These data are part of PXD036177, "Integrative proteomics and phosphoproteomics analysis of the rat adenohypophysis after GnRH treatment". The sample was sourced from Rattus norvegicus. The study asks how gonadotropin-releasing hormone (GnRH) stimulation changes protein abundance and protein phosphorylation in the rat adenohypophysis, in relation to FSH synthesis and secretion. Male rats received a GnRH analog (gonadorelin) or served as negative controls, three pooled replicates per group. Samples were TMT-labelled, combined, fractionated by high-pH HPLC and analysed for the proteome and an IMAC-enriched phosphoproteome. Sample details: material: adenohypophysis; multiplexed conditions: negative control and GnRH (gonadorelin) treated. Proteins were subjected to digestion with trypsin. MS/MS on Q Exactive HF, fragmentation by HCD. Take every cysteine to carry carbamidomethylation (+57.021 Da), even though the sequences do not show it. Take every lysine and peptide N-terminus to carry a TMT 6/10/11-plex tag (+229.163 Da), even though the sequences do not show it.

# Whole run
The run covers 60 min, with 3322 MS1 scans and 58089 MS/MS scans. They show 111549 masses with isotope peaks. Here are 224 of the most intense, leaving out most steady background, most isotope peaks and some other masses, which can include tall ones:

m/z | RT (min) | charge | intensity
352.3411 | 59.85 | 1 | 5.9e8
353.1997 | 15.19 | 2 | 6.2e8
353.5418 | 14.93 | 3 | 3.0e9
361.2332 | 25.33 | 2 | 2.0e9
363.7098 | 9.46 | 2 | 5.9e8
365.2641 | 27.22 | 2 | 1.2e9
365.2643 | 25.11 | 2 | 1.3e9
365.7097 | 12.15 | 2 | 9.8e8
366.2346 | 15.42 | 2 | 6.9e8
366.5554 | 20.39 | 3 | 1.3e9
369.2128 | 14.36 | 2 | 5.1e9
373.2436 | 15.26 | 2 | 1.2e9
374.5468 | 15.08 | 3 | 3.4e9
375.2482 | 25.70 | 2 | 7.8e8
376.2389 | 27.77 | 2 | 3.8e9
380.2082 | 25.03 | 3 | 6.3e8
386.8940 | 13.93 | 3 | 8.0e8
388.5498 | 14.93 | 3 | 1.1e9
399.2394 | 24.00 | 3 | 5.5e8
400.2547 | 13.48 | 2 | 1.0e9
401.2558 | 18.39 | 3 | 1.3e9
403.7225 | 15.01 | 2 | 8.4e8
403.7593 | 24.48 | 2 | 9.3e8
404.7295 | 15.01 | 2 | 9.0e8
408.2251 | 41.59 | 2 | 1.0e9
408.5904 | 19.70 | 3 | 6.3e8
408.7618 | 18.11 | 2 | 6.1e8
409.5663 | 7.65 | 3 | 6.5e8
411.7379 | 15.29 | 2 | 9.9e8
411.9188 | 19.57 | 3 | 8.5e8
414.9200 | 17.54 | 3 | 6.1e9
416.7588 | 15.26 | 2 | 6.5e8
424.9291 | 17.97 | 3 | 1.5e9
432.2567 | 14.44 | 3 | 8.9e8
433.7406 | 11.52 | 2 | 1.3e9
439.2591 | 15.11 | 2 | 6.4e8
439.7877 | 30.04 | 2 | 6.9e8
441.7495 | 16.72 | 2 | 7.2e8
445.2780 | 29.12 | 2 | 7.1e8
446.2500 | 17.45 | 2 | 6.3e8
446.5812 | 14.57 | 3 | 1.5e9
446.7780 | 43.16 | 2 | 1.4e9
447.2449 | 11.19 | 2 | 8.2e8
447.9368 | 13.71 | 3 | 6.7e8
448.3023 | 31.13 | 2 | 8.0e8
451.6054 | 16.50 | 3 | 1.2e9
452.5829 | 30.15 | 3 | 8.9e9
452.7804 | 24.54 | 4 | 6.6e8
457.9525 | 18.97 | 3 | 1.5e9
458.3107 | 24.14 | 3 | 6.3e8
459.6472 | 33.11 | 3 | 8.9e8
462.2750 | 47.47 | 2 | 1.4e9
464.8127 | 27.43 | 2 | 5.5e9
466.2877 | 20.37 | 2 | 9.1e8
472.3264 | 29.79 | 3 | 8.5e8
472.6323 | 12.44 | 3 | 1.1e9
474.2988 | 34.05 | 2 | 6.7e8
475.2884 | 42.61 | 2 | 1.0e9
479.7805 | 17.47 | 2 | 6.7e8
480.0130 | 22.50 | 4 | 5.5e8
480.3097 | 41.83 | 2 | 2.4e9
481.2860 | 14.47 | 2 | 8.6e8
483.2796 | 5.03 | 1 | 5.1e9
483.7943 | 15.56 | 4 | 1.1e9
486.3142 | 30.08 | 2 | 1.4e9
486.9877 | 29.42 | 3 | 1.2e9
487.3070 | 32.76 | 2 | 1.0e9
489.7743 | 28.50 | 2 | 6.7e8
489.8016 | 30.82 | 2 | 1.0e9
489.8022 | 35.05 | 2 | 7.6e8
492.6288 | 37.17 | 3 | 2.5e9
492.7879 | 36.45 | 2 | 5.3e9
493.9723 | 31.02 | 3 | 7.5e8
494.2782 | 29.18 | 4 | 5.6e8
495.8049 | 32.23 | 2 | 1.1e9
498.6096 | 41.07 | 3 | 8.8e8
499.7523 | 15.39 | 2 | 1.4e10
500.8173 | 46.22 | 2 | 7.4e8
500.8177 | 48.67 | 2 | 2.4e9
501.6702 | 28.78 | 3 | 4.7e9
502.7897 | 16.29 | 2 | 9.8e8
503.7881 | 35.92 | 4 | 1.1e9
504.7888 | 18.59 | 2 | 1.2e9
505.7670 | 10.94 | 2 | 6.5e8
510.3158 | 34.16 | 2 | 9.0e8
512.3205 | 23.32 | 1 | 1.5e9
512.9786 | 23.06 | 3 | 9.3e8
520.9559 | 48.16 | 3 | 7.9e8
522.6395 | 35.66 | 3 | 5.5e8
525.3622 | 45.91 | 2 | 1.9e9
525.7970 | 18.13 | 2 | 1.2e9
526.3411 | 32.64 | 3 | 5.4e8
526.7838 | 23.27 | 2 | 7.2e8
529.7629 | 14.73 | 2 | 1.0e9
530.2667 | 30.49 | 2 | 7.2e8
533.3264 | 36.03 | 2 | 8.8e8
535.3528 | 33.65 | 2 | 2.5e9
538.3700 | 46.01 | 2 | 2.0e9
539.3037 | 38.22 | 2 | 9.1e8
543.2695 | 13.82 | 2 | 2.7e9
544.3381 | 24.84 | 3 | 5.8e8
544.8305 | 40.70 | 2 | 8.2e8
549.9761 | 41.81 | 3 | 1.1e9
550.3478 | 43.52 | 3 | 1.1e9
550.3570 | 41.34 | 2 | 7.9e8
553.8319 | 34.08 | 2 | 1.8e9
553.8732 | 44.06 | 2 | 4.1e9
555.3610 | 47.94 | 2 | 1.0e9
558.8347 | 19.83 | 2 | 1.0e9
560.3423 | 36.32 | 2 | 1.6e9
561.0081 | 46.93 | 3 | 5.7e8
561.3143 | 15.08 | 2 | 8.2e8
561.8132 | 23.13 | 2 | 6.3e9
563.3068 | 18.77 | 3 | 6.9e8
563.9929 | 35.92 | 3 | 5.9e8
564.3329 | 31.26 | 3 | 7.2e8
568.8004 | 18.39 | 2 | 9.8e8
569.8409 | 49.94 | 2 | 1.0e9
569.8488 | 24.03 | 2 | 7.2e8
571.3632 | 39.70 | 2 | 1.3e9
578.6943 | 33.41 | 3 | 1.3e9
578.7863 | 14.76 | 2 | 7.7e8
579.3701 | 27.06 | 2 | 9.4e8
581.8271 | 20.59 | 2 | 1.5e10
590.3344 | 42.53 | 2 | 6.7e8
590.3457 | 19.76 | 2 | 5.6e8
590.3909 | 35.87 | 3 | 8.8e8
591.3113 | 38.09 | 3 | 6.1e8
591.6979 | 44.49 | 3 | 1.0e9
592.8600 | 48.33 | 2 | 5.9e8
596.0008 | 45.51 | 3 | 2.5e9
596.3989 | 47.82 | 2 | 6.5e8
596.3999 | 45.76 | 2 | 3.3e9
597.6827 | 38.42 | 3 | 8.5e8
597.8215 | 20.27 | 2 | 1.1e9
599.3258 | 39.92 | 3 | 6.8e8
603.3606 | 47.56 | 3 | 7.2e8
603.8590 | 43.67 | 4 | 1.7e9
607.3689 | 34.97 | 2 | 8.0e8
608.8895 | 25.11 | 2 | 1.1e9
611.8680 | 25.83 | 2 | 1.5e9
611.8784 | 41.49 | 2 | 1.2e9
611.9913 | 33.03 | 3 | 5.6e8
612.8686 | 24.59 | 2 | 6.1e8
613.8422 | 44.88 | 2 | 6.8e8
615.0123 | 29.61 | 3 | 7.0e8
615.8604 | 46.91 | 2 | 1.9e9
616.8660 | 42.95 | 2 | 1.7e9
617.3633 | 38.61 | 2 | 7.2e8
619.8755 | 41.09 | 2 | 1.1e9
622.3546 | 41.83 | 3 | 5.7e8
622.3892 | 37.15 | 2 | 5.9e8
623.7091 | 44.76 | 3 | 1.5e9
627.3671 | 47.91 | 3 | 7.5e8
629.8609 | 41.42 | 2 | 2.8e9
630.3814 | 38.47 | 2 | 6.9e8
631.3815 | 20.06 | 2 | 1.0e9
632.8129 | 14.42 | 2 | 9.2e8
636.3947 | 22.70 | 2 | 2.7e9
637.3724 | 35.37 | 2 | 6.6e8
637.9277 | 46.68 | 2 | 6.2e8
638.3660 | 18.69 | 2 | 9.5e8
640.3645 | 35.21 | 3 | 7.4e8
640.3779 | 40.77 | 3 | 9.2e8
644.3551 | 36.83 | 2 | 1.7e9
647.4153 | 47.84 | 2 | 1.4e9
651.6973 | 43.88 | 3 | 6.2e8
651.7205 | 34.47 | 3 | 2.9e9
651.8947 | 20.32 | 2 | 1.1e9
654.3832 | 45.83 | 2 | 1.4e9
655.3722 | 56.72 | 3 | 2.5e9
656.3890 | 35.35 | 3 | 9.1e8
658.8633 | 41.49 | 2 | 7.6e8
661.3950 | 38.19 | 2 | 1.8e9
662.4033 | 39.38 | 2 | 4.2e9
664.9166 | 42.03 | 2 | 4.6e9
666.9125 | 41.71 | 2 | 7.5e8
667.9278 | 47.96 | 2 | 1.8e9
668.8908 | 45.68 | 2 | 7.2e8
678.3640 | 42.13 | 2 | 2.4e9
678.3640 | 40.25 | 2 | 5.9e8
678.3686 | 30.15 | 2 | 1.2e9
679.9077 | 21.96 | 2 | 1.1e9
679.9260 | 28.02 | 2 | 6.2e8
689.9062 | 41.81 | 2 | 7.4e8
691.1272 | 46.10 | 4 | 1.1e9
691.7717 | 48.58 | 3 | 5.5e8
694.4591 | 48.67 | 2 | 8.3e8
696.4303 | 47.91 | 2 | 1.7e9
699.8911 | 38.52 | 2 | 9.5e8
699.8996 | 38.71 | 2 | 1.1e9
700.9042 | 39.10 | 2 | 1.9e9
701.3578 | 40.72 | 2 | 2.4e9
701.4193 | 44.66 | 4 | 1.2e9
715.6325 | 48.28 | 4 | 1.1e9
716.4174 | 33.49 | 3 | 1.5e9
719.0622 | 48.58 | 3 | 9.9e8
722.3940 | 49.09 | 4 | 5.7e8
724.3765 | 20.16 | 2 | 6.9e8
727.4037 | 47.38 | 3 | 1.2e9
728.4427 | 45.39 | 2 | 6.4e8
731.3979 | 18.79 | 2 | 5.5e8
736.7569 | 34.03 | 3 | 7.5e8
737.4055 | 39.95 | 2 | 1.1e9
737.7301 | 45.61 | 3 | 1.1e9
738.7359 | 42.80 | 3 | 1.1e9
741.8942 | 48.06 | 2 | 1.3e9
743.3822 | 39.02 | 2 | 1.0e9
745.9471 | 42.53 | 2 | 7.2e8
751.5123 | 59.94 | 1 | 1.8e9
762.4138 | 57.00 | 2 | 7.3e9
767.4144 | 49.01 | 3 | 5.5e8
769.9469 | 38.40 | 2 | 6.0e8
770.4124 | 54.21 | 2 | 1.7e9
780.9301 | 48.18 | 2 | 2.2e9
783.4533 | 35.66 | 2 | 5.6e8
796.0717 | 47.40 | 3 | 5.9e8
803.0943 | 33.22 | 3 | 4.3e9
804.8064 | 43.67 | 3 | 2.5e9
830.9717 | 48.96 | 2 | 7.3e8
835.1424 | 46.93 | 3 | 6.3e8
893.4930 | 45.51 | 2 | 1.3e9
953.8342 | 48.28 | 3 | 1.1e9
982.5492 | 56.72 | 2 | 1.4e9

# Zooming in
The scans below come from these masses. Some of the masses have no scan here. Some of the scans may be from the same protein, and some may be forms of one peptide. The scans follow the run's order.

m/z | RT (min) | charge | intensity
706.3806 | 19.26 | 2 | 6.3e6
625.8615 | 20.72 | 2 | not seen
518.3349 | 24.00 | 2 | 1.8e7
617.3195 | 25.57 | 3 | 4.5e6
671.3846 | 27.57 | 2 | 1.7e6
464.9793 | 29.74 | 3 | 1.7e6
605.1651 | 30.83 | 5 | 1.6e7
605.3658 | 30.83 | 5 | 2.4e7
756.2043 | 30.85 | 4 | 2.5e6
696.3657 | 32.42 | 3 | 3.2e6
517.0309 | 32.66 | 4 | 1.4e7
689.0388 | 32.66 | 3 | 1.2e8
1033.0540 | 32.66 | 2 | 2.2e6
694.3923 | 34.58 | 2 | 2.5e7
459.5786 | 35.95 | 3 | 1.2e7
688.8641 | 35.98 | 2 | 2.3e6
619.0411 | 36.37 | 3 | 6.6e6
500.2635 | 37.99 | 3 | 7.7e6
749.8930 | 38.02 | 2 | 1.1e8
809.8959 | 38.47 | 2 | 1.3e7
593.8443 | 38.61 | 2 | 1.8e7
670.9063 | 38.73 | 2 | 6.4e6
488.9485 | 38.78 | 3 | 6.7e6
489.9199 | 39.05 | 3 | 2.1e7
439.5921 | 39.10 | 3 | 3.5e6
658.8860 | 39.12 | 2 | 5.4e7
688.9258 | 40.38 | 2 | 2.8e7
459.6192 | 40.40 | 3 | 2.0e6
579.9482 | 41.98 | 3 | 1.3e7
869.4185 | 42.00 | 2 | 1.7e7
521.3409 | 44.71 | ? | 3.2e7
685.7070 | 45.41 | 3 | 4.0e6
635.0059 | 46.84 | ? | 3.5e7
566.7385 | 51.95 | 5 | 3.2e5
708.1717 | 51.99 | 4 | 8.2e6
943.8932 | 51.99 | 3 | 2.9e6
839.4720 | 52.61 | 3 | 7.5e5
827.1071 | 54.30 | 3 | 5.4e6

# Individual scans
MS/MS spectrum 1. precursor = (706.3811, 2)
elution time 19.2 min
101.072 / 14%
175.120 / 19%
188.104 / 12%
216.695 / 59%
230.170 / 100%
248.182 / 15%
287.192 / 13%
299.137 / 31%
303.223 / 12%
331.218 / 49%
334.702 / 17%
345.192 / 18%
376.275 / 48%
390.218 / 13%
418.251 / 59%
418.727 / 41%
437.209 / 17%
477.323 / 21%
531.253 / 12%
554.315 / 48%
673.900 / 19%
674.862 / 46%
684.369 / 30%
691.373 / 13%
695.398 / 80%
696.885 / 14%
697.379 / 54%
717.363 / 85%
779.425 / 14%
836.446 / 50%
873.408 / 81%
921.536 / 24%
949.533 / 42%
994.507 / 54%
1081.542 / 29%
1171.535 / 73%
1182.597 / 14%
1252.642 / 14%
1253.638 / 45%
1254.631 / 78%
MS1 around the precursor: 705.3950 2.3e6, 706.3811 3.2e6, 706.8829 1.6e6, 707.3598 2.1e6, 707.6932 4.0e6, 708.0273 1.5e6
Peptide: TSPSDSMTK (99%)
From: Rab3 GTPase-activating protein catalytic subunit (Rab3gap1, F1LP59)
Peak assignments:
  376.275 y1+
  477.323 y2+
  695.398 y4+
  994.507 y7+
  1081.542 y8+
  331.218 b1+
  418.251 b2+
  717.363 b5+
  303.223 a1+
  697.379 p-H2O++
  230.170 whole tag

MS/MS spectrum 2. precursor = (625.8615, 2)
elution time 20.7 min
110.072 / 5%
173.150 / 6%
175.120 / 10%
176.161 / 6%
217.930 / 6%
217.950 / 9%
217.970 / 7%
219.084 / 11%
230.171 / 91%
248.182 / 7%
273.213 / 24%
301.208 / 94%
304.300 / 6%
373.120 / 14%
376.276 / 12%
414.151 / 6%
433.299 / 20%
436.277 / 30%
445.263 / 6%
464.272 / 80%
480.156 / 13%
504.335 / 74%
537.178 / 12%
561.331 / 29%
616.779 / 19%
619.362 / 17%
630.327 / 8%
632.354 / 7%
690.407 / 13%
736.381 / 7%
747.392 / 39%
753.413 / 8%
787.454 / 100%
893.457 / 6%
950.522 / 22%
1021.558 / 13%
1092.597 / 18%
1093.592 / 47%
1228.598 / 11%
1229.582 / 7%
Peptide: AYPADAGK (99%)
From: Rab3 GTPase-activating protein catalytic subunit (Rab3gap1, F1LP59)
Peak assignments:
  376.276 y1+
  433.299 y2+
  504.335 y3+
  619.362 y4+
  690.407 y5+
  787.454 y6+
  950.522 y7+
  301.208 b1+
  464.272 b2+
  561.331 b3+
  632.354 b4+
  747.392 b5+
  273.213 a1+
  436.277 a2+
  230.171 whole tag

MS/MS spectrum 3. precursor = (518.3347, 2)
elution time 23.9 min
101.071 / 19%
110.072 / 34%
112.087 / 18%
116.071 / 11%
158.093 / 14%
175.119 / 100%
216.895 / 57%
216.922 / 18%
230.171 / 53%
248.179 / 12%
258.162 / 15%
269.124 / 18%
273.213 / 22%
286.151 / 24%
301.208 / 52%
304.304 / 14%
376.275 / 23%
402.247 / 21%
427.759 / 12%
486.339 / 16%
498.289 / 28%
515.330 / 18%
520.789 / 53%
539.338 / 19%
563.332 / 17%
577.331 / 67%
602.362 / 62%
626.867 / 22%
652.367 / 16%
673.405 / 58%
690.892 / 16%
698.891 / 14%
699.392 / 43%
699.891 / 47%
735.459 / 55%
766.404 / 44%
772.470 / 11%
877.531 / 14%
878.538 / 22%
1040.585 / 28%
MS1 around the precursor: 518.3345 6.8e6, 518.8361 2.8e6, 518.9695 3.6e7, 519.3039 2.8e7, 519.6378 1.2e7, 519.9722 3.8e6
Peptide: not identified
Some peaks fit a peptide that may have been co-isolated: ERPGNVASLVQR/3 at m/z 518.97, with y1+ 175.119, y3+ 402.247, y4+ 515.330, y5+ 602.362, y7+ 772.470, y10+ 1040.585

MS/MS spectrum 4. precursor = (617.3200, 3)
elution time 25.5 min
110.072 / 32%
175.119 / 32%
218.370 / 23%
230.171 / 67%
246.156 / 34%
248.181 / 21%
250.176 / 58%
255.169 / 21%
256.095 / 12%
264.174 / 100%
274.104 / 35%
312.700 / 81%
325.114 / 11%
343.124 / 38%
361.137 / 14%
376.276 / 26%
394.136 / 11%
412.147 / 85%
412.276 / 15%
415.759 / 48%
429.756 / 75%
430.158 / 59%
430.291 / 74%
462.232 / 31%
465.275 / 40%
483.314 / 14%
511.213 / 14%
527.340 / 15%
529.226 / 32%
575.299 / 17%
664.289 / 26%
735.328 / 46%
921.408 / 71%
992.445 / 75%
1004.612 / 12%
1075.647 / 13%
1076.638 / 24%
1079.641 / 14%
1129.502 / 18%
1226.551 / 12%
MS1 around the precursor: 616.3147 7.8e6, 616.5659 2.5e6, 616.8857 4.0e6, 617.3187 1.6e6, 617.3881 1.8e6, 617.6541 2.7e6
Peptide: VTPPPHAWASDSEAR (99%)
From: NADH:ubiquinone oxidoreductase subunit V3 (Ndufv3, G3V644)
Peak assignments:
  175.119 y1+
  246.156 y2+
  462.232 y4+
  664.289 y6+
  735.328 y7+
  921.408 y8+
  992.445 y9+
  1129.502 y10+
  1226.551 y11+
  430.291 b2+
  527.340 b3+
  429.756 b6++
  465.275 b7++
  412.276 b2-H2O+
  256.095 internal-ASD-H2O
  274.104 internal-ASD
  361.137 internal-ASDS
  110.072 imm(H)
  230.171 whole tag

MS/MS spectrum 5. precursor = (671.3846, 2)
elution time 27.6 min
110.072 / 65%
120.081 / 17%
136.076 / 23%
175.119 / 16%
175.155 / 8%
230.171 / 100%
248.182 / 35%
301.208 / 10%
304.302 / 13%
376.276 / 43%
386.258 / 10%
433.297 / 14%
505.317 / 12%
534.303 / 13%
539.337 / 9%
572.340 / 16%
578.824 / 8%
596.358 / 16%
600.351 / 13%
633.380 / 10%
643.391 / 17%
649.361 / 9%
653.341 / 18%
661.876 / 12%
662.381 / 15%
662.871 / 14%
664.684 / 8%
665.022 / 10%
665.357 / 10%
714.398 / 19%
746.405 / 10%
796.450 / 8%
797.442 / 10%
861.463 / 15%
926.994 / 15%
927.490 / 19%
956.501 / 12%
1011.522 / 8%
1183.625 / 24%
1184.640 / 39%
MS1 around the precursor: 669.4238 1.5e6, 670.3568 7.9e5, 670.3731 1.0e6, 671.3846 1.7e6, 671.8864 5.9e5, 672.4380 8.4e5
Peptide: GVCTVYGK (98%)
From: F-actin-capping protein subunit alpha-2 (Capza2, Q3T1K5)
Peak assignments:
  376.276 y1+
  433.297 y2+
  596.358 y3+
  956.501 y6+
  386.258 b2+
  746.405 b5+
  662.381 p-H2O++
  662.871 p-NH3++
  136.076 imm(Y)
  230.171 whole tag

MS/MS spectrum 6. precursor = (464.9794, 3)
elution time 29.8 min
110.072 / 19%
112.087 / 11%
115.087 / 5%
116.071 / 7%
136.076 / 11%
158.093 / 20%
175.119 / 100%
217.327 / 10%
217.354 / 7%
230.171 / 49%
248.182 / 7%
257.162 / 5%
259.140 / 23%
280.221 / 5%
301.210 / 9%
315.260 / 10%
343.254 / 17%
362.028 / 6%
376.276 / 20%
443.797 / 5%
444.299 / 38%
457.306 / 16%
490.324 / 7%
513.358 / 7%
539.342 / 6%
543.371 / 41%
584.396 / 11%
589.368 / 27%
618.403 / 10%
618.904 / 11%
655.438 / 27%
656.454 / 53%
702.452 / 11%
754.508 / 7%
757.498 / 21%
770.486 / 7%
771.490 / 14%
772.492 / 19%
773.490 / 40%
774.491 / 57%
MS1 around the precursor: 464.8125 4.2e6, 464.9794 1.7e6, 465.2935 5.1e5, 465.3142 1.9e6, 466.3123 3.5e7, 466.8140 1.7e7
Peptide: none found

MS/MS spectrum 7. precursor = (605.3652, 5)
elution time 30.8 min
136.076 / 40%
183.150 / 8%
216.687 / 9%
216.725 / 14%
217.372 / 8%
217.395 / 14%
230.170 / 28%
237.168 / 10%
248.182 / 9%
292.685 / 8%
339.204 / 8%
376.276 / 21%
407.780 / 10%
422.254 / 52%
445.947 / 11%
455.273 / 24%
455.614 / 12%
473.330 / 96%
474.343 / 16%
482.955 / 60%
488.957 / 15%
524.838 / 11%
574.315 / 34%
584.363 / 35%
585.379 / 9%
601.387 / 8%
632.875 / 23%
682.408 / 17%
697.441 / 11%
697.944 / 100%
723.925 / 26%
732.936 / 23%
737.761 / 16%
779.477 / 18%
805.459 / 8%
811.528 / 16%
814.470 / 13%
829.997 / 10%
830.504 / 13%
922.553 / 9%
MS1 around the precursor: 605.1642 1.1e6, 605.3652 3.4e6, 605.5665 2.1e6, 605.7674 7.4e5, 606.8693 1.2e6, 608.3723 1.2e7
Peptide: VQKPHTDVTYPEKPLQPK via the M+1 peak (99%)
From: NADH:ubiquinone oxidoreductase subunit V3 (Ndufv3, G3V644)
Peak assignments:
  376.276 y1+
  473.330 y2+
  237.168 y2++
  601.387 y3+
  811.528 y5+
  697.944 y8++
  779.477 y9++
  829.997 y10++
  407.780 b3++
  524.838 b5++
  632.875 b7++
  422.254 b7+++
  682.408 b8++
  455.273 b8+++
  732.936 b9++
  488.957 b9+++
  814.470 b10++
  737.761 b13+++
  584.363 y3-NH3+
  292.685 y3-NH3++
  697.441 y4-NH3+
  723.925 b9-H2O++
  805.459 b10-H2O++
  339.204 internal-PLQ
  922.553 internal-PEKPLQ
  136.076 imm(Y)
  230.170 whole tag
  830.504 y10++ isotope

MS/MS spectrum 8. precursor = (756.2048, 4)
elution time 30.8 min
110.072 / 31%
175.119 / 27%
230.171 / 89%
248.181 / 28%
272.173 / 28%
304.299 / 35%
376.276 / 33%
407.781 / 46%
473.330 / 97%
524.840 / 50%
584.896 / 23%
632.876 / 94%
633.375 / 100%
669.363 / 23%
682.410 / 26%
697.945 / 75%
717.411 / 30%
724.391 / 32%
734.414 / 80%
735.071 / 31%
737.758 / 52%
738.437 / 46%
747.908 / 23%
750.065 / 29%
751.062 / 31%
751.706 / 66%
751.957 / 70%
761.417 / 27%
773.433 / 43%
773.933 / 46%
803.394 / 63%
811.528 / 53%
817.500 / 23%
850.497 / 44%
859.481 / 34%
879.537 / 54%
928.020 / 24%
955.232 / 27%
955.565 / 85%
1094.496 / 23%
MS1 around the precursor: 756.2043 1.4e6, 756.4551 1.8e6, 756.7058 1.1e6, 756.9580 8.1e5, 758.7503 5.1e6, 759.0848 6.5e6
Peptide: VQKPHTDVTYPEKPLQPK (99%)
From: NADH:ubiquinone oxidoreductase subunit V3 (Ndufv3, G3V644)
Peak assignments:
  376.276 y1+
  473.330 y2+
  811.528 y5+
  584.896 y6++
  697.945 y8++
  879.537 y11++
  407.781 b3++
  524.840 b5++
  632.876 b7++
  682.410 b8++
  737.758 b13+++
  850.497 b16+++
  751.706 p-H2O++++
  110.072 imm(H)
  230.171 whole tag
  633.375 b7++ isotope
  751.957 p-H2O++++ isotope

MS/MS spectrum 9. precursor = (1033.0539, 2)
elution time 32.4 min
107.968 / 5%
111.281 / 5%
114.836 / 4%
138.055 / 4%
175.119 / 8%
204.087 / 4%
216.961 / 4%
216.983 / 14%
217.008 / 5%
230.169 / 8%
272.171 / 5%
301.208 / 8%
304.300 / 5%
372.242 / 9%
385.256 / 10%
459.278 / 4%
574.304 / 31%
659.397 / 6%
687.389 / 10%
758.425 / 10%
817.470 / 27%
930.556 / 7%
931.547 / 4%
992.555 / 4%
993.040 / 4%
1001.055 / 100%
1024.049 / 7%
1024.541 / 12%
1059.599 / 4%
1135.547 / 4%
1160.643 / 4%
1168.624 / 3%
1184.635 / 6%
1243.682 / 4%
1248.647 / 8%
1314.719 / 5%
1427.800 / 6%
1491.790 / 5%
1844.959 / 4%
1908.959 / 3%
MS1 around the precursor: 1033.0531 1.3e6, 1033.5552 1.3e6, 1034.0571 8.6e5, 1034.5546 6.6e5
Peptide: AASDIAM(ox)TELPPTHPIR (99%)
From: 14-3-3 protein epsilon (Ywhae, P62260)
Peak assignments:
  175.119 y1+
  385.256 y3+
  817.470 y7+
  930.556 y8+
  1059.599 y9+
  1160.643 y10+
  1491.790 y13+
  301.208 b1+
  372.242 b2+
  459.278 b3+
  574.304 b4+
  687.389 b5+
  758.425 b6+
  1135.547 b9+
  1248.647 b10+
  1243.682 y11-CH4SO+
  1314.719 y12-CH4SO+
  1427.800 y13-CH4SO+
  1184.635 b10-CH4SO+
  659.397 a5+
  1001.055 p-CH4SO++
  1024.049 p-H2O++
  1024.541 p-NH3++
  230.169 whole tag

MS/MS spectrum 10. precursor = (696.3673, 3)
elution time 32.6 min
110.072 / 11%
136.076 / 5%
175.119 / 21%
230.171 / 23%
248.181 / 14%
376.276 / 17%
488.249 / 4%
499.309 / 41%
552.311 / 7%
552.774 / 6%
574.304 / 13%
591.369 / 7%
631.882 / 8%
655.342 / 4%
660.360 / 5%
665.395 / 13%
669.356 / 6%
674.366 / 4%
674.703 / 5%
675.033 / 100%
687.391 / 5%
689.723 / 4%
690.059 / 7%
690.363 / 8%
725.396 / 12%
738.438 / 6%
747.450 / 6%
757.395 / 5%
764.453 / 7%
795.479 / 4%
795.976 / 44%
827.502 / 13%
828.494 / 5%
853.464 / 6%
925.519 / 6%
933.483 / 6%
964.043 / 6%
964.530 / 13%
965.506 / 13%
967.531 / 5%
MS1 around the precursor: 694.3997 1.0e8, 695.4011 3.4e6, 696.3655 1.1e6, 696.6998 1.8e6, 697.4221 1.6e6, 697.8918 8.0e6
Peptide: no peptide assigned

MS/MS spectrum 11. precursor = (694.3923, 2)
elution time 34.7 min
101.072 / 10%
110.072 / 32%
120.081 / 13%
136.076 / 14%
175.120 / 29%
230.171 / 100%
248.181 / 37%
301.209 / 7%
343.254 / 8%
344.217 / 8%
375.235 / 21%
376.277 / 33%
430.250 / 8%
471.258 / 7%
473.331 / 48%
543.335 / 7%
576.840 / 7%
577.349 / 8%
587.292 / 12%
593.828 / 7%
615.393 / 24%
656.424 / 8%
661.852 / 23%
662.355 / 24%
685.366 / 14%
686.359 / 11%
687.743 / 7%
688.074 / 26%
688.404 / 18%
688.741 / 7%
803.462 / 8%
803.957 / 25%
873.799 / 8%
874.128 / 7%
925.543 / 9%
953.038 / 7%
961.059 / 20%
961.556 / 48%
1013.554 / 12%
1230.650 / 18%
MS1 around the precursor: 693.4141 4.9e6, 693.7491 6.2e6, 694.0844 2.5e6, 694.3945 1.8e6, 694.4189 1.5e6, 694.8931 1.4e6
Peptide: AELLQGGDSLR (90%)
From: Vesicle transport protein SEC20 (Bnip1, Q8VHI8)
Peak assignments:
  175.120 y1+
  375.235 y3+
  301.209 b1+
  430.250 b2+
  543.335 b3+
  656.424 b4+
  1013.554 b8+
  587.292 y6-NH3+
  471.258 y9-NH3++
  101.072 imm(Q)
  230.171 whole tag

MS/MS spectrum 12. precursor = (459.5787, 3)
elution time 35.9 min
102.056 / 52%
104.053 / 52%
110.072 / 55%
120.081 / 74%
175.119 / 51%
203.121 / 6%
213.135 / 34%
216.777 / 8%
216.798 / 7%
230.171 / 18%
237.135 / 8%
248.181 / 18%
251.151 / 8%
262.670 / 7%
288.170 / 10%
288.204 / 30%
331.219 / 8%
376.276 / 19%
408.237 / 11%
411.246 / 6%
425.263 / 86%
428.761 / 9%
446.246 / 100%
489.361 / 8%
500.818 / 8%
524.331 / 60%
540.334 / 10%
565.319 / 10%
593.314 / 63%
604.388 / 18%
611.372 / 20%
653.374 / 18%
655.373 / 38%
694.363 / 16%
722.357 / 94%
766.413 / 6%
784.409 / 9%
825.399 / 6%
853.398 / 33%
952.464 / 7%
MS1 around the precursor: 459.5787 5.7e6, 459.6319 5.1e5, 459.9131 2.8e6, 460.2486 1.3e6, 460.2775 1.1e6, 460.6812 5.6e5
Peptide: TDFEMVHLR (99%)
From: Rab3 GTPase-activating protein catalytic subunit (Rab3gap1, F1LP59)
Peak assignments:
  175.119 y1+
  288.204 y2+
  425.263 y3+
  213.135 y3++
  524.331 y4+
  262.670 y4++
  655.373 y5+
  784.409 y6+
  331.219 b1+
  446.246 b2+
  593.314 b3+
  722.357 b4+
  853.398 b5+
  952.464 b6+
  408.237 y3-NH3+
  565.319 a3+
  694.363 a4+
  825.399 a5+
  237.135 internal-VH
  251.151 internal-HL
  102.056 imm(E)
  104.053 imm(M)
  110.072 imm(H)
  120.081 imm(F)
  230.171 whole tag

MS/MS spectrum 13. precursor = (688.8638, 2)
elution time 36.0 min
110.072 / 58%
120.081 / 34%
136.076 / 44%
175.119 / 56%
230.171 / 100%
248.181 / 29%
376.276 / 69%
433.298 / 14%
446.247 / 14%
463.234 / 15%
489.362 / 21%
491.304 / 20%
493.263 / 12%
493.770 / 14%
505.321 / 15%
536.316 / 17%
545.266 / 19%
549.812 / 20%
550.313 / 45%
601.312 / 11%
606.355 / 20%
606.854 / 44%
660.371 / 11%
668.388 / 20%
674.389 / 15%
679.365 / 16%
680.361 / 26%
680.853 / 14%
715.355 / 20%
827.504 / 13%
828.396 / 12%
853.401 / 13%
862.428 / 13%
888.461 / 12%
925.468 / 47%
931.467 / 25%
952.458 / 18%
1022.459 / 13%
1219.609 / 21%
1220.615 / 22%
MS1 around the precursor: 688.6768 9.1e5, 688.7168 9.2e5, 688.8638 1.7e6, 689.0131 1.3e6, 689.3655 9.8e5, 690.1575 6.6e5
The same neutral mass as scan 12, at another charge and at about the same time. Shared peaks include scan 12's b2+, b5+, b6+ and y1+.
Peptide: TDFEMVHLR (98%)
From: Rab3 GTPase-activating protein catalytic subunit (Rab3gap1, F1LP59)
Peak assignments:
  175.119 y1+
  931.467 y7+
  446.247 b2+
  853.401 b5+
  952.458 b6+
  545.266 b7++
  680.361 p-NH3++
  110.072 imm(H)
  120.081 imm(F)
  230.171 whole tag

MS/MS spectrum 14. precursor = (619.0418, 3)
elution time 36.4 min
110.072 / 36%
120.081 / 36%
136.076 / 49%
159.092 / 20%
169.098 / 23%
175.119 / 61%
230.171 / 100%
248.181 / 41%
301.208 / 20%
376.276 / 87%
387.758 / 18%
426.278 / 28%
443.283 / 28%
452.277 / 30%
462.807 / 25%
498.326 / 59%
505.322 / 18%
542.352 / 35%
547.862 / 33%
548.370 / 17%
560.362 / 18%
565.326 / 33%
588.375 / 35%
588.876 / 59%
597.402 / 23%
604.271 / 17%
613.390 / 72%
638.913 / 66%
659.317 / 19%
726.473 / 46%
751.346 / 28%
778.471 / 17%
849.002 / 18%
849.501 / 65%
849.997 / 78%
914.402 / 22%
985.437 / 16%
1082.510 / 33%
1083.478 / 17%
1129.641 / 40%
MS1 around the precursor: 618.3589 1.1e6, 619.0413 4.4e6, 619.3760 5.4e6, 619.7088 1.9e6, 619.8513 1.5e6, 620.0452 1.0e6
Peptide: AAAVALPEEELKR (99%)
From: Rab3 GTPase-activating protein catalytic subunit (Rab3gap1, F1LP59)
Peak assignments:
  175.119 y1+
  387.758 y4++
  452.277 y5++
  1129.641 y7+
  565.326 y7++
  301.208 b1+
  443.283 b3+
  542.352 b4+
  613.390 b5+
  726.473 b6+
  230.171 whole tag

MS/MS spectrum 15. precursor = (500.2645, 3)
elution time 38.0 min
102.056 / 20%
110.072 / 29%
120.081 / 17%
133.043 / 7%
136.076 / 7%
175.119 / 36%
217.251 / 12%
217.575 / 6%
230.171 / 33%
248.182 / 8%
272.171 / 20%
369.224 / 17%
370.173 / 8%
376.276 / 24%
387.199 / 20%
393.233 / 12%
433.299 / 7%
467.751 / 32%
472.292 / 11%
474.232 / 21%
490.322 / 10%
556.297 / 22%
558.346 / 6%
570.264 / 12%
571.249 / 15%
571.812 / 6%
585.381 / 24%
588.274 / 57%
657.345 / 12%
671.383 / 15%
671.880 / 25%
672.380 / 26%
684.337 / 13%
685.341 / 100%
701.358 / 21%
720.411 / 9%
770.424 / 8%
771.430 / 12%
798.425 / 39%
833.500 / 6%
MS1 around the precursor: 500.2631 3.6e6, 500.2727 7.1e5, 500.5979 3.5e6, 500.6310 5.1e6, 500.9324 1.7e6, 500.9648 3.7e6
Peptide: YYEILNSPDR (99%)
From: 14-3-3 protein epsilon (Ywhae, P62260)
Peak assignments:
  175.119 y1+
  387.199 y3+
  474.232 y4+
  588.274 y5+
  701.358 y6+
  393.233 b1+
  556.297 b2+
  685.341 b3+
  798.425 b4+
  370.173 y3-NH3+
  570.264 y5-H2O+
  571.249 y5-NH3+
  684.337 y6-NH3+
  657.345 a3+
  770.424 a4+
  102.056 imm(E)
  136.076 imm(Y)
  230.171 whole tag

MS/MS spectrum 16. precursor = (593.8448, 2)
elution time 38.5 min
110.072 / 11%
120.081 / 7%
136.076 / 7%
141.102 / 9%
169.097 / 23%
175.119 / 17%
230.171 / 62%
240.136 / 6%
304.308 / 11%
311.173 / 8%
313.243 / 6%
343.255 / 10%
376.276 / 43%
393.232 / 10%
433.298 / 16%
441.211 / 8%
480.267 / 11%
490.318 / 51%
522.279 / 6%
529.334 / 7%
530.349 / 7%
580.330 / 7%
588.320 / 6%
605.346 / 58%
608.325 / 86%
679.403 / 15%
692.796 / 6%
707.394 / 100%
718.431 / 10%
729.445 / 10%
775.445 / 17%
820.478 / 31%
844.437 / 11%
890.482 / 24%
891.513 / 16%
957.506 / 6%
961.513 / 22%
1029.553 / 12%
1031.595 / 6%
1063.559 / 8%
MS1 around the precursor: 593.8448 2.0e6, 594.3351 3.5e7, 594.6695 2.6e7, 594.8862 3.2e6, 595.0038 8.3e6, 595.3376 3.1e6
Peptide: LWVTPGER (90%)
From: RIKEN cDNA 2510039O18 gene like (2510039O18Rikl, A0A8I5ZM35)
Peak assignments:
  175.119 y1+
  844.437 y7+
  343.255 b1+
  529.334 b2+
  729.445 b4+
  441.211 y4-NH3+
  230.171 whole tag

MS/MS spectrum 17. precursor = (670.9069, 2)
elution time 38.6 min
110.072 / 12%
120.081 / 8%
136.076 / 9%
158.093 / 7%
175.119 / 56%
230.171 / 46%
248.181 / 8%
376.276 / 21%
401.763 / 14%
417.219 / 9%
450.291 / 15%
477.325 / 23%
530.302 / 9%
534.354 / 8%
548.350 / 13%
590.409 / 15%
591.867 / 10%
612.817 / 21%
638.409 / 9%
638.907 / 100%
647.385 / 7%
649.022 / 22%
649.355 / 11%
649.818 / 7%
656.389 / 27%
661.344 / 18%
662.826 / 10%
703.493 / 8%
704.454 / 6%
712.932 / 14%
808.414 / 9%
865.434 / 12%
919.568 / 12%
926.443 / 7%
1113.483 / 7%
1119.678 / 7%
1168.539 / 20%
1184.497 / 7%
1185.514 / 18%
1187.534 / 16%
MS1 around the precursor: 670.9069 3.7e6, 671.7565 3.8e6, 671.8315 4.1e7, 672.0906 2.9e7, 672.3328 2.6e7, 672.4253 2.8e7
Peptide: M(ox)FILQSK (65%)
From: Prefoldin subunit 1 (Pfdn1, A0A8I6A4I0), if the peptide is right
Peak assignments:
  376.276 y1+
  704.454 y4+
  638.907 p-CH4SO++
  120.081 imm(F)
  230.171 whole tag

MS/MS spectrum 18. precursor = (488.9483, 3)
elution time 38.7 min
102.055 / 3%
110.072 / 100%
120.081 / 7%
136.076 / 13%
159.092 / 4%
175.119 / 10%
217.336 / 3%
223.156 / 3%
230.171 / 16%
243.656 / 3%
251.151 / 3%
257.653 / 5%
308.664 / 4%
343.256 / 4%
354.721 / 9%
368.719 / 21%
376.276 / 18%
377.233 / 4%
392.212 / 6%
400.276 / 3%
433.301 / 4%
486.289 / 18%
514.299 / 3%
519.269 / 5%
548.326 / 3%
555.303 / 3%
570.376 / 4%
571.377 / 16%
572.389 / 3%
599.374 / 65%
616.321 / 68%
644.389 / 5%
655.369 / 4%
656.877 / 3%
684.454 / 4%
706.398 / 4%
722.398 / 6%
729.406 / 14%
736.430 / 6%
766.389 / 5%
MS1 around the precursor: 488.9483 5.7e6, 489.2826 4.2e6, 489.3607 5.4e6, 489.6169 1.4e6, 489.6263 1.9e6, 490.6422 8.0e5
Peptide: AAGGLHLPSWAR (99%)
From: RIKEN cDNA 2510039O18 gene like (2510039O18Rikl, A0A8I5ZM35)
Peak assignments:
  175.119 y1+
  519.269 y4+
  616.321 y5+
  308.664 y5++
  729.406 y6+
  486.289 b4+
  599.374 b5+
  736.430 b6+
  368.719 b6++
  571.377 a5+
  223.156 internal-LH-CO
  251.151 internal-LH
  110.072 imm(H)
  159.092 imm(W)
  230.171 whole tag

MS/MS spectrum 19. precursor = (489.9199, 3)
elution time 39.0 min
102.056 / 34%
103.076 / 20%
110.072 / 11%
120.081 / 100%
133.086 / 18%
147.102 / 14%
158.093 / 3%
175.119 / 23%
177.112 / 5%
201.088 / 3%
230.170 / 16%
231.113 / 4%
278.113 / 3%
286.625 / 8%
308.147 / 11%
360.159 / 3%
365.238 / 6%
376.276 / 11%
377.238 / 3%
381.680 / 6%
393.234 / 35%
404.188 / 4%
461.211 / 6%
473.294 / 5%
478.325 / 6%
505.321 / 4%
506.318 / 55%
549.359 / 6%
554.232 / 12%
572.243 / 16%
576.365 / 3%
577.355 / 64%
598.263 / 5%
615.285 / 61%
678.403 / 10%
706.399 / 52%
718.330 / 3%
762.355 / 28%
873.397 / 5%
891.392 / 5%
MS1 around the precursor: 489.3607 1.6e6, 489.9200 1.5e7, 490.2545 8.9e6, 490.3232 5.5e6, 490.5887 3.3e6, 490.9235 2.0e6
Peptide: YLAEFAT(-h2o)GNDR (90%)
From: 14-3-3 protein epsilon (Ywhae, P62260)
Peak assignments:
  175.119 y1+
  404.188 y3+
  461.211 y4+
  615.285 y6+
  308.147 y6++
  762.355 y7+
  381.680 y7++
  891.392 y8+
  393.234 b1+
  506.318 b2+
  577.355 b3+
  706.399 b4+
  158.093 y1-NH3+
  598.263 y6-NH3+
  365.238 a1+
  478.325 a2+
  549.359 a3+
  678.403 a4+
  201.088 internal-AE
  102.056 imm(E)
  120.081 imm(F)
  230.170 whole tag

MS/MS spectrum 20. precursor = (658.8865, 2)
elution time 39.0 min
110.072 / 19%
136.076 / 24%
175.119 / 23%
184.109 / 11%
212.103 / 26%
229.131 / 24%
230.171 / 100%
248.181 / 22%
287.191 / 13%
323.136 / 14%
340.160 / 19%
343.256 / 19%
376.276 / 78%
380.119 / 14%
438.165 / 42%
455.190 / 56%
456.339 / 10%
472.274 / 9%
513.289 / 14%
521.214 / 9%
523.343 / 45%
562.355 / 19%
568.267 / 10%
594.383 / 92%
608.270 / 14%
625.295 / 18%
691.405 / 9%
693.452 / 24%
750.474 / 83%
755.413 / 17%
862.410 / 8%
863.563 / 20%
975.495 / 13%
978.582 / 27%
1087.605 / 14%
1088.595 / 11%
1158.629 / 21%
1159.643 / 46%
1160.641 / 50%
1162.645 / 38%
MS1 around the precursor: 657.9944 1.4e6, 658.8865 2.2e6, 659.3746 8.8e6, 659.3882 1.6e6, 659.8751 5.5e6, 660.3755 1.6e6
Peptide: GPELEWK (90%)
From: NADH:ubiquinone oxidoreductase subunit V3 (Ndufv3, G3V644)
Peak assignments:
  376.276 y1+
  562.355 y2+
  691.405 y3+
  287.191 b1+
  513.289 b3+
  755.413 b5+
  230.171 whole tag

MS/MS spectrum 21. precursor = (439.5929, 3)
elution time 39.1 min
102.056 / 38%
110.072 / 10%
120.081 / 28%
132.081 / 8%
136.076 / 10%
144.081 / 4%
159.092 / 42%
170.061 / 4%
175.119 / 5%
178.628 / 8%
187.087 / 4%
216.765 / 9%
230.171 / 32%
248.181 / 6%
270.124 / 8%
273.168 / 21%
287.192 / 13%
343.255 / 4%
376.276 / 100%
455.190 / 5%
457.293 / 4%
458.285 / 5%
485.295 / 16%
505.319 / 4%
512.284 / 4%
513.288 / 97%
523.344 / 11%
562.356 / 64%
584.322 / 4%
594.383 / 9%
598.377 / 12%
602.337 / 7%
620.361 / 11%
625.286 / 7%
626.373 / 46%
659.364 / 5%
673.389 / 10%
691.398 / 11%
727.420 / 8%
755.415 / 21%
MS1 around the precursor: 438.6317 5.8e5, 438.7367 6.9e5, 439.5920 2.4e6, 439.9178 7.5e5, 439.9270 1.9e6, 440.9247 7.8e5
The same neutral mass as scan 20, at another charge and at about the same time. Shared peaks include scan 20's b1+, b3+, b5+, y1+, y2+ and y3+.
Peptide: GPELEWK (99%)
From: NADH:ubiquinone oxidoreductase subunit V3 (Ndufv3, G3V644)
Peak assignments:
  376.276 y1+
  562.356 y2+
  691.398 y3+
  287.192 b1+
  513.288 b3+
  626.373 b4+
  755.415 b5+
  273.168 y2-NH3++
  673.389 y3-H2O+
  485.295 a3+
  598.377 a4+
  727.420 a5+
  102.056 imm(E)
  159.092 imm(W)
  230.171 whole tag

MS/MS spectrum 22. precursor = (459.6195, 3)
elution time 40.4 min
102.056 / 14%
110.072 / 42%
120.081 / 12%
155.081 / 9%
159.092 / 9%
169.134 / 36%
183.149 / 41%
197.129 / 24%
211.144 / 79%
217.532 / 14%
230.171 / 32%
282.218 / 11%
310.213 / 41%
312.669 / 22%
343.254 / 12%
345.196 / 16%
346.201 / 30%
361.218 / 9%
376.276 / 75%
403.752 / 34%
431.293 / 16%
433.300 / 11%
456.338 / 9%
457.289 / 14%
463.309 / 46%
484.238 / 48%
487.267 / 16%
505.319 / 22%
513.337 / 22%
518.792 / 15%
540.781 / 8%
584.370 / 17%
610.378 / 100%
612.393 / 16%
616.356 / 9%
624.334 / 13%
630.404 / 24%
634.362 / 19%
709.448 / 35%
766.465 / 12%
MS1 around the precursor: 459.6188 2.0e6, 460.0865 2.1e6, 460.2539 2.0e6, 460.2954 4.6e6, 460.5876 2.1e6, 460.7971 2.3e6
Peptide: IISSIEQ(deam)K (99%)
From: 14-3-3 protein epsilon (Ywhae, P62260)
Peak assignments:
  376.276 y1+
  505.319 y2+
  634.362 y3+
  343.254 b1+
  456.338 b2+
  630.404 b4+
  616.356 y3-H2O+
  612.393 b4-H2O+
  102.056 imm(E)
  230.171 whole tag

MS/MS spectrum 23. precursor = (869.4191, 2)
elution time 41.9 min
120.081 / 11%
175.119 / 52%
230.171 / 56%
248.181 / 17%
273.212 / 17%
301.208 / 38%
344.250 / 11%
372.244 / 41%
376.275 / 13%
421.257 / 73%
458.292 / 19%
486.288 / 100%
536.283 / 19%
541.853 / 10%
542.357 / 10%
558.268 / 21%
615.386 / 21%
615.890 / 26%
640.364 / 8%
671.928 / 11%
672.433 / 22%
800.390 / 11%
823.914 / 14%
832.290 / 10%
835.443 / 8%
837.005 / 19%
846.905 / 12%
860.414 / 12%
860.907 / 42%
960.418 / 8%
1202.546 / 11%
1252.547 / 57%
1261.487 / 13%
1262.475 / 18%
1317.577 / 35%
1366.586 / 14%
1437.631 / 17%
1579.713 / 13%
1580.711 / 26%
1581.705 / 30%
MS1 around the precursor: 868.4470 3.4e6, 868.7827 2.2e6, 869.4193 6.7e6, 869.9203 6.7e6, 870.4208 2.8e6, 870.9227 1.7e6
Peptide: AANPGCCLEDFVR (99%)
From: Rab3 GTPase-activating protein catalytic subunit (Rab3gap1, F1LP59)
Peak assignments:
  175.119 y1+
  421.257 y3+
  536.283 y4+
  1252.547 y10+
  1366.586 y11+
  1437.631 y12+
  301.208 b1+
  372.244 b2+
  486.288 b3+
  640.364 b5+
  800.390 b6+
  960.418 b7+
  1202.546 b9+
  1317.577 b10+
  273.212 a1+
  344.250 a2+
  458.292 a3+
  860.414 p-H2O++
  860.907 p-NH3++
  120.081 imm(F)
  230.171 whole tag

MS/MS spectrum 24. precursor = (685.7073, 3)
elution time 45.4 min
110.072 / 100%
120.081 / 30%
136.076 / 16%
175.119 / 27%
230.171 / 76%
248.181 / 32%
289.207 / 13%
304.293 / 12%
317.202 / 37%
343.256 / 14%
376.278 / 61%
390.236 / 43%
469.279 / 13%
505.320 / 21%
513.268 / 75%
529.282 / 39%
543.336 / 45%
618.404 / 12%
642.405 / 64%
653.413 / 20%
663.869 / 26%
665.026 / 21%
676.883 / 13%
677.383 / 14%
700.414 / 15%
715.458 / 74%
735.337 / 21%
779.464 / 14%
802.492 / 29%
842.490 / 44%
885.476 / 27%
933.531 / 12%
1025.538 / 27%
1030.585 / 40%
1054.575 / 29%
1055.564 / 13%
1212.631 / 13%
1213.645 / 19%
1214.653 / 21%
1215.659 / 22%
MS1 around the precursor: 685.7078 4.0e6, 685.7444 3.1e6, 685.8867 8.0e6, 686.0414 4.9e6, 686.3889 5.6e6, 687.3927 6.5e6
Peptide: ALEVHMDPMSPLEK (98%)
From: Transmembrane protein 59-like (Tmem59l, Q5HZE8)
Peak assignments:
  376.278 y1+
  505.320 y2+
  618.404 y3+
  715.458 y4+
  802.492 y5+
  933.531 y6+
  1030.585 y7+
  543.336 b3+
  642.405 b4+
  779.464 b5+
  390.236 b5++
  1025.538 b7+
  513.268 b7++
  110.072 imm(H)
  230.171 whole tag
Another precursor seems to contribute: SPDGWLPLTR/2 at m/z 685.89, with y1+ 175.119, b3+ 529.282, y7+ 842.490, b6+ 885.476, y9+ 1054.575

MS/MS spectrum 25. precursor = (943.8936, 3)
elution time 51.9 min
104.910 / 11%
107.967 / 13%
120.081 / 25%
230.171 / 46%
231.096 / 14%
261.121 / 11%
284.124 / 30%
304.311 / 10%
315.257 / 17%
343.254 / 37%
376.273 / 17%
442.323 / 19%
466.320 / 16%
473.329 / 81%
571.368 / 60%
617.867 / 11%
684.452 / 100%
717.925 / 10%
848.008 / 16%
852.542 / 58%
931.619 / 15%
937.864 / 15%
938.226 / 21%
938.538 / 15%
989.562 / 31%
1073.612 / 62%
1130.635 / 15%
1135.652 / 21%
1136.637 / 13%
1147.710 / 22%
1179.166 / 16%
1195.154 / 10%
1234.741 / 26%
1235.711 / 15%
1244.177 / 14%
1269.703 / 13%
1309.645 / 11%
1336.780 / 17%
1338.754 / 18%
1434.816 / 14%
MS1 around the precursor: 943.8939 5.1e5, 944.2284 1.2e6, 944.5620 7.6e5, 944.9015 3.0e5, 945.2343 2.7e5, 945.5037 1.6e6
Peptide: IVELPAPADFLSLSSETKPK (99%)
From: Enhancer of mRNA-decapping protein 4 (Edc4, Q3ZAV8)
Peak assignments:
  376.273 y1+
  473.329 y2+
  931.619 y4+
  466.320 y4++
  1147.710 y6+
  1234.741 y7+
  617.867 y7++
  717.925 y9++
  848.008 y11++
  989.562 y14++
  1073.612 y16++
  343.254 b1+
  442.323 b2+
  571.368 b3+
  684.452 b4+
  852.542 b6+
  1135.652 b9+
  1179.166 b18++
  1235.711 y19-NH3++
  315.257 a1+
  938.226 p-NH3+++
  231.096 internal-ET
  284.124 internal-PAD
  120.081 imm(F)
  230.171 whole tag

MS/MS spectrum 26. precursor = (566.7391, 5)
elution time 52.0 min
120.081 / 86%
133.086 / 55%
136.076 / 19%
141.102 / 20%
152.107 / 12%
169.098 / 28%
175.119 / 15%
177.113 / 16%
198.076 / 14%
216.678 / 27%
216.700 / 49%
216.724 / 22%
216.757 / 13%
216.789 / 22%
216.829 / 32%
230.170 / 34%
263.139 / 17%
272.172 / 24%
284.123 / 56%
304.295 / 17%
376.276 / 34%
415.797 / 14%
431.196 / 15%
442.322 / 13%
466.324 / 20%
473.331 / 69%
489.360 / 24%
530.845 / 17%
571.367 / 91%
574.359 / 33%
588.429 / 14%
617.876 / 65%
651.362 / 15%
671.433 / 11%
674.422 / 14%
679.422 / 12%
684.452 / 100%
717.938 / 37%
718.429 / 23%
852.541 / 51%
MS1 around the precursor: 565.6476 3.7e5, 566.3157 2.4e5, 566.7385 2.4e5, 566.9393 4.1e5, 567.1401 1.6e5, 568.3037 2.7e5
Same neutral mass as scan 25, at another charge and at about the same time. The peaks in common include that scan's b3+, b4+, b6+, y1+, y2+, y4++, y7++ and y9++.
Peptide: IVELPAPADFLSLSSETKPK (99%)
From: Enhancer of mRNA-decapping protein 4 (Edc4, Q3ZAV8)
Peak assignments:
  376.276 y1+
  473.331 y2+
  415.797 y3++
  466.324 y4++
  530.845 y5++
  574.359 y6++
  617.876 y7++
  674.422 y8++
  717.938 y9++
  442.322 b2+
  571.367 b3+
  684.452 b4+
  852.541 b6+
  141.102 internal-PA-CO
  169.098 internal-PA
  284.123 internal-PAD
  431.196 internal-PADF
  120.081 imm(F)
  230.170 whole tag

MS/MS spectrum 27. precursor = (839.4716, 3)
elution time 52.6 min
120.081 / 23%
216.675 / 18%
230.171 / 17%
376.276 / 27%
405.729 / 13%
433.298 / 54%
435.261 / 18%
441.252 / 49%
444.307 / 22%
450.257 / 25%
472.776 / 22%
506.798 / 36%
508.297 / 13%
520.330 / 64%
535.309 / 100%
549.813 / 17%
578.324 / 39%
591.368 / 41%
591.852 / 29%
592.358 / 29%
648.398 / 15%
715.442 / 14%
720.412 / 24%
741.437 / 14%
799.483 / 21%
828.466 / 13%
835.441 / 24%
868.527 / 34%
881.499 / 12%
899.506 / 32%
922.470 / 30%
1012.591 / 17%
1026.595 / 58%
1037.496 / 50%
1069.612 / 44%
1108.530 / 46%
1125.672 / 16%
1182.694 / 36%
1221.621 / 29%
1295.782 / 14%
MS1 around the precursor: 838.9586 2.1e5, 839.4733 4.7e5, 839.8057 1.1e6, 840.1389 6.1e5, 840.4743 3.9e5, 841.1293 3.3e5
Peptide: TIPEASALGLILADSDEASGK (99%)
From: PAN2-PAN3 deadenylation complex catalytic subunit Pan2 (Pan2, Q6IE70)
Peak assignments:
  376.276 y1+
  433.298 y2+
  520.330 y3+
  591.368 y4+
  720.412 y5+
  835.441 y6+
  922.470 y7+
  1037.496 y8+
  1108.530 y9+
  1221.621 y10+
  444.307 b2+
  741.437 b5+
  828.466 b6+
  899.506 b7+
  1012.591 b8+
  1069.612 b9+
  1182.694 b10+
  1295.782 b11+
  881.499 b7-H2O+
  230.171 whole tag

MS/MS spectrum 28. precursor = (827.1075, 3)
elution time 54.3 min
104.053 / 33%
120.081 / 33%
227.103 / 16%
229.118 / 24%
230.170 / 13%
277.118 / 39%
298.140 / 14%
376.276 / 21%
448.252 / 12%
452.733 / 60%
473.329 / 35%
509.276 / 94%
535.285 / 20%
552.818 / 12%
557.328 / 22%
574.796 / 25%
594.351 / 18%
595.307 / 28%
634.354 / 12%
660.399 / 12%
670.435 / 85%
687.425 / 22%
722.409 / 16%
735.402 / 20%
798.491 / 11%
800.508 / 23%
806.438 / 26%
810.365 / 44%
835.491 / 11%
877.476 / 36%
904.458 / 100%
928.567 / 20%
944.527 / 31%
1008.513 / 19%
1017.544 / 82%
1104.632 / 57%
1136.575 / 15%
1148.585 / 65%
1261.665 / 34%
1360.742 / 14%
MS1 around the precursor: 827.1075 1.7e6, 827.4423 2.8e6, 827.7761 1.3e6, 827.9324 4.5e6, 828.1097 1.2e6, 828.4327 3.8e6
Peptide: GLVSTLQNATEQMAATVSSSVR (99%)
From: Enhancer of mRNA-decapping protein 4 (Edc4, Q3ZAV8)
Peak assignments:
  448.252 y4+
  535.285 y5+
  634.354 y6+
  735.402 y7+
  806.438 y8+
  877.476 y9+
  1008.513 y10+
  1136.575 y11+
  687.425 b5+
  800.508 b6+
  928.567 b7+
  104.053 imm(M)
  230.170 whole tag
Another precursor seems to contribute: VELVPPTLGEIPTAIQSMK/3 at m/z 827.82, with y1+ 376.276, y3+ 594.351, b4+ 670.435, y4+ 722.409, y5+ 835.491, y8+ 1104.632

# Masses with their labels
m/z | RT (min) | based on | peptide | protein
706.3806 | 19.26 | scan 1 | TSPSDSMTK | Rab3gap1
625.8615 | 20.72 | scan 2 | AYPADAGK | Rab3gap1
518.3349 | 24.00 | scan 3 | unknown | -
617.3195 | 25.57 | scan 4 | VTPPPHAWASDSEAR | Ndufv3
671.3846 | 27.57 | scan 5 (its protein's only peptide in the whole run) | GVCTVYGK | Capza2 (rests on one peptide)
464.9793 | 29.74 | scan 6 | unknown | -
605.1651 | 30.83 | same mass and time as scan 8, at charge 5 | VQKPHTDVTYPEKPLQPK | Ndufv3
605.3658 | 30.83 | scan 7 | VQKPHTDVTYPEKPLQPK via the M+1 peak | Ndufv3
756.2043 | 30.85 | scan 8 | VQKPHTDVTYPEKPLQPK | Ndufv3
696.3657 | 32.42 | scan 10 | unknown | -
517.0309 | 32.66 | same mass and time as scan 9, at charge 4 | AASDIAM(ox)TELPPTHPIR | Ywhae
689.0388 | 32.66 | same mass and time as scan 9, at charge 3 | AASDIAM(ox)TELPPTHPIR | Ywhae
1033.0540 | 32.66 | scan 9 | AASDIAM(ox)TELPPTHPIR | Ywhae
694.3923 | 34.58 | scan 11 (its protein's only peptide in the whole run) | AELLQGGDSLR | Bnip1 (rests on one peptide)
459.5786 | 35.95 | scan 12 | TDFEMVHLR | Rab3gap1
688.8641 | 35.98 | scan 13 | TDFEMVHLR | Rab3gap1
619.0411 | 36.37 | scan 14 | AAAVALPEEELKR | Rab3gap1
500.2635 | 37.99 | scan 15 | YYEILNSPDR | Ywhae
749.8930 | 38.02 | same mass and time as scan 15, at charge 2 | YYEILNSPDR | Ywhae
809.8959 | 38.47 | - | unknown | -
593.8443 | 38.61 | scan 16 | LWVTPGER | RIKEN cDNA 2510039O18 gene like (A0A8I5ZM35)
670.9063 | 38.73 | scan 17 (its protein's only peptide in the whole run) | M(ox)FILQSK (uncertain) | Pfdn1, if the peptide is right (rests on one peptide)
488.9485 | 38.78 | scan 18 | AAGGLHLPSWAR | RIKEN cDNA 2510039O18 gene like (A0A8I5ZM35)
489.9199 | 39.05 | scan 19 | YLAEFAT(-h2o)GNDR | Ywhae
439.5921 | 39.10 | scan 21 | GPELEWK | Ndufv3
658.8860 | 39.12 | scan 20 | GPELEWK | Ndufv3
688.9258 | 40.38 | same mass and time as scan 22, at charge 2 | IISSIEQ(deam)K | Ywhae
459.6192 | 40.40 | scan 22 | IISSIEQ(deam)K | Ywhae
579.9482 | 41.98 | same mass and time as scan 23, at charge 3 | AANPGCCLEDFVR | Rab3gap1
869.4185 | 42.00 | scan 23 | AANPGCCLEDFVR | Rab3gap1
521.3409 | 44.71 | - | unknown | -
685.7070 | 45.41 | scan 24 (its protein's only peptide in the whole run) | ALEVHMDPMSPLEK | Tmem59l (rests on one peptide)
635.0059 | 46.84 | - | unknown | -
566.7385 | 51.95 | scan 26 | IVELPAPADFLSLSSETKPK | Edc4
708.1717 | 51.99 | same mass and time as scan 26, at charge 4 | IVELPAPADFLSLSSETKPK | Edc4
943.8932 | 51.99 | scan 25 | IVELPAPADFLSLSSETKPK | Edc4
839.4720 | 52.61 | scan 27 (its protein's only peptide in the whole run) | TIPEASALGLILADSDEASGK | Pan2 (rests on one peptide)
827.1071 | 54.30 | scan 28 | GLVSTLQNATEQMAATVSSSVR | Edc4

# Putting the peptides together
- Scans 1, 2, 12, 13, 14 and 23: 5 peptides of Rab3 GTPase-activating protein catalytic subunit (Rab3gap1, F1LP59). These scans cover residues 214-222, 561-577, 714-726 and 937-949 of its 1014 residues.
- Scans 4, 7, 8, 20 and 21: 3 peptides of NADH:ubiquinone oxidoreductase subunit V3 (Ndufv3, G3V644). These scans cover residues 117-131, 201-218 and 319-325 of its 458 residues.
- Scans 9, 15, 19 and 22: 4 peptides of 14-3-3 protein epsilon (Ywhae, P62260). These scans cover residues 62-69, 131-141, 154-170 and 181-190 of its 255 residues.
- Scans 16 and 18: 2 peptides of RIKEN cDNA 2510039O18 gene like (2510039O18Rikl, A0A8I5ZM35). These scans cover residues 43-54 and 107-114 of its 688 residues.
- Scans 25, 26 and 28: 2 peptides of Enhancer of mRNA-decapping protein 4 (Edc4, Q3ZAV8). These scans cover residues 572-591 and 1182-1203 of its 1407 residues.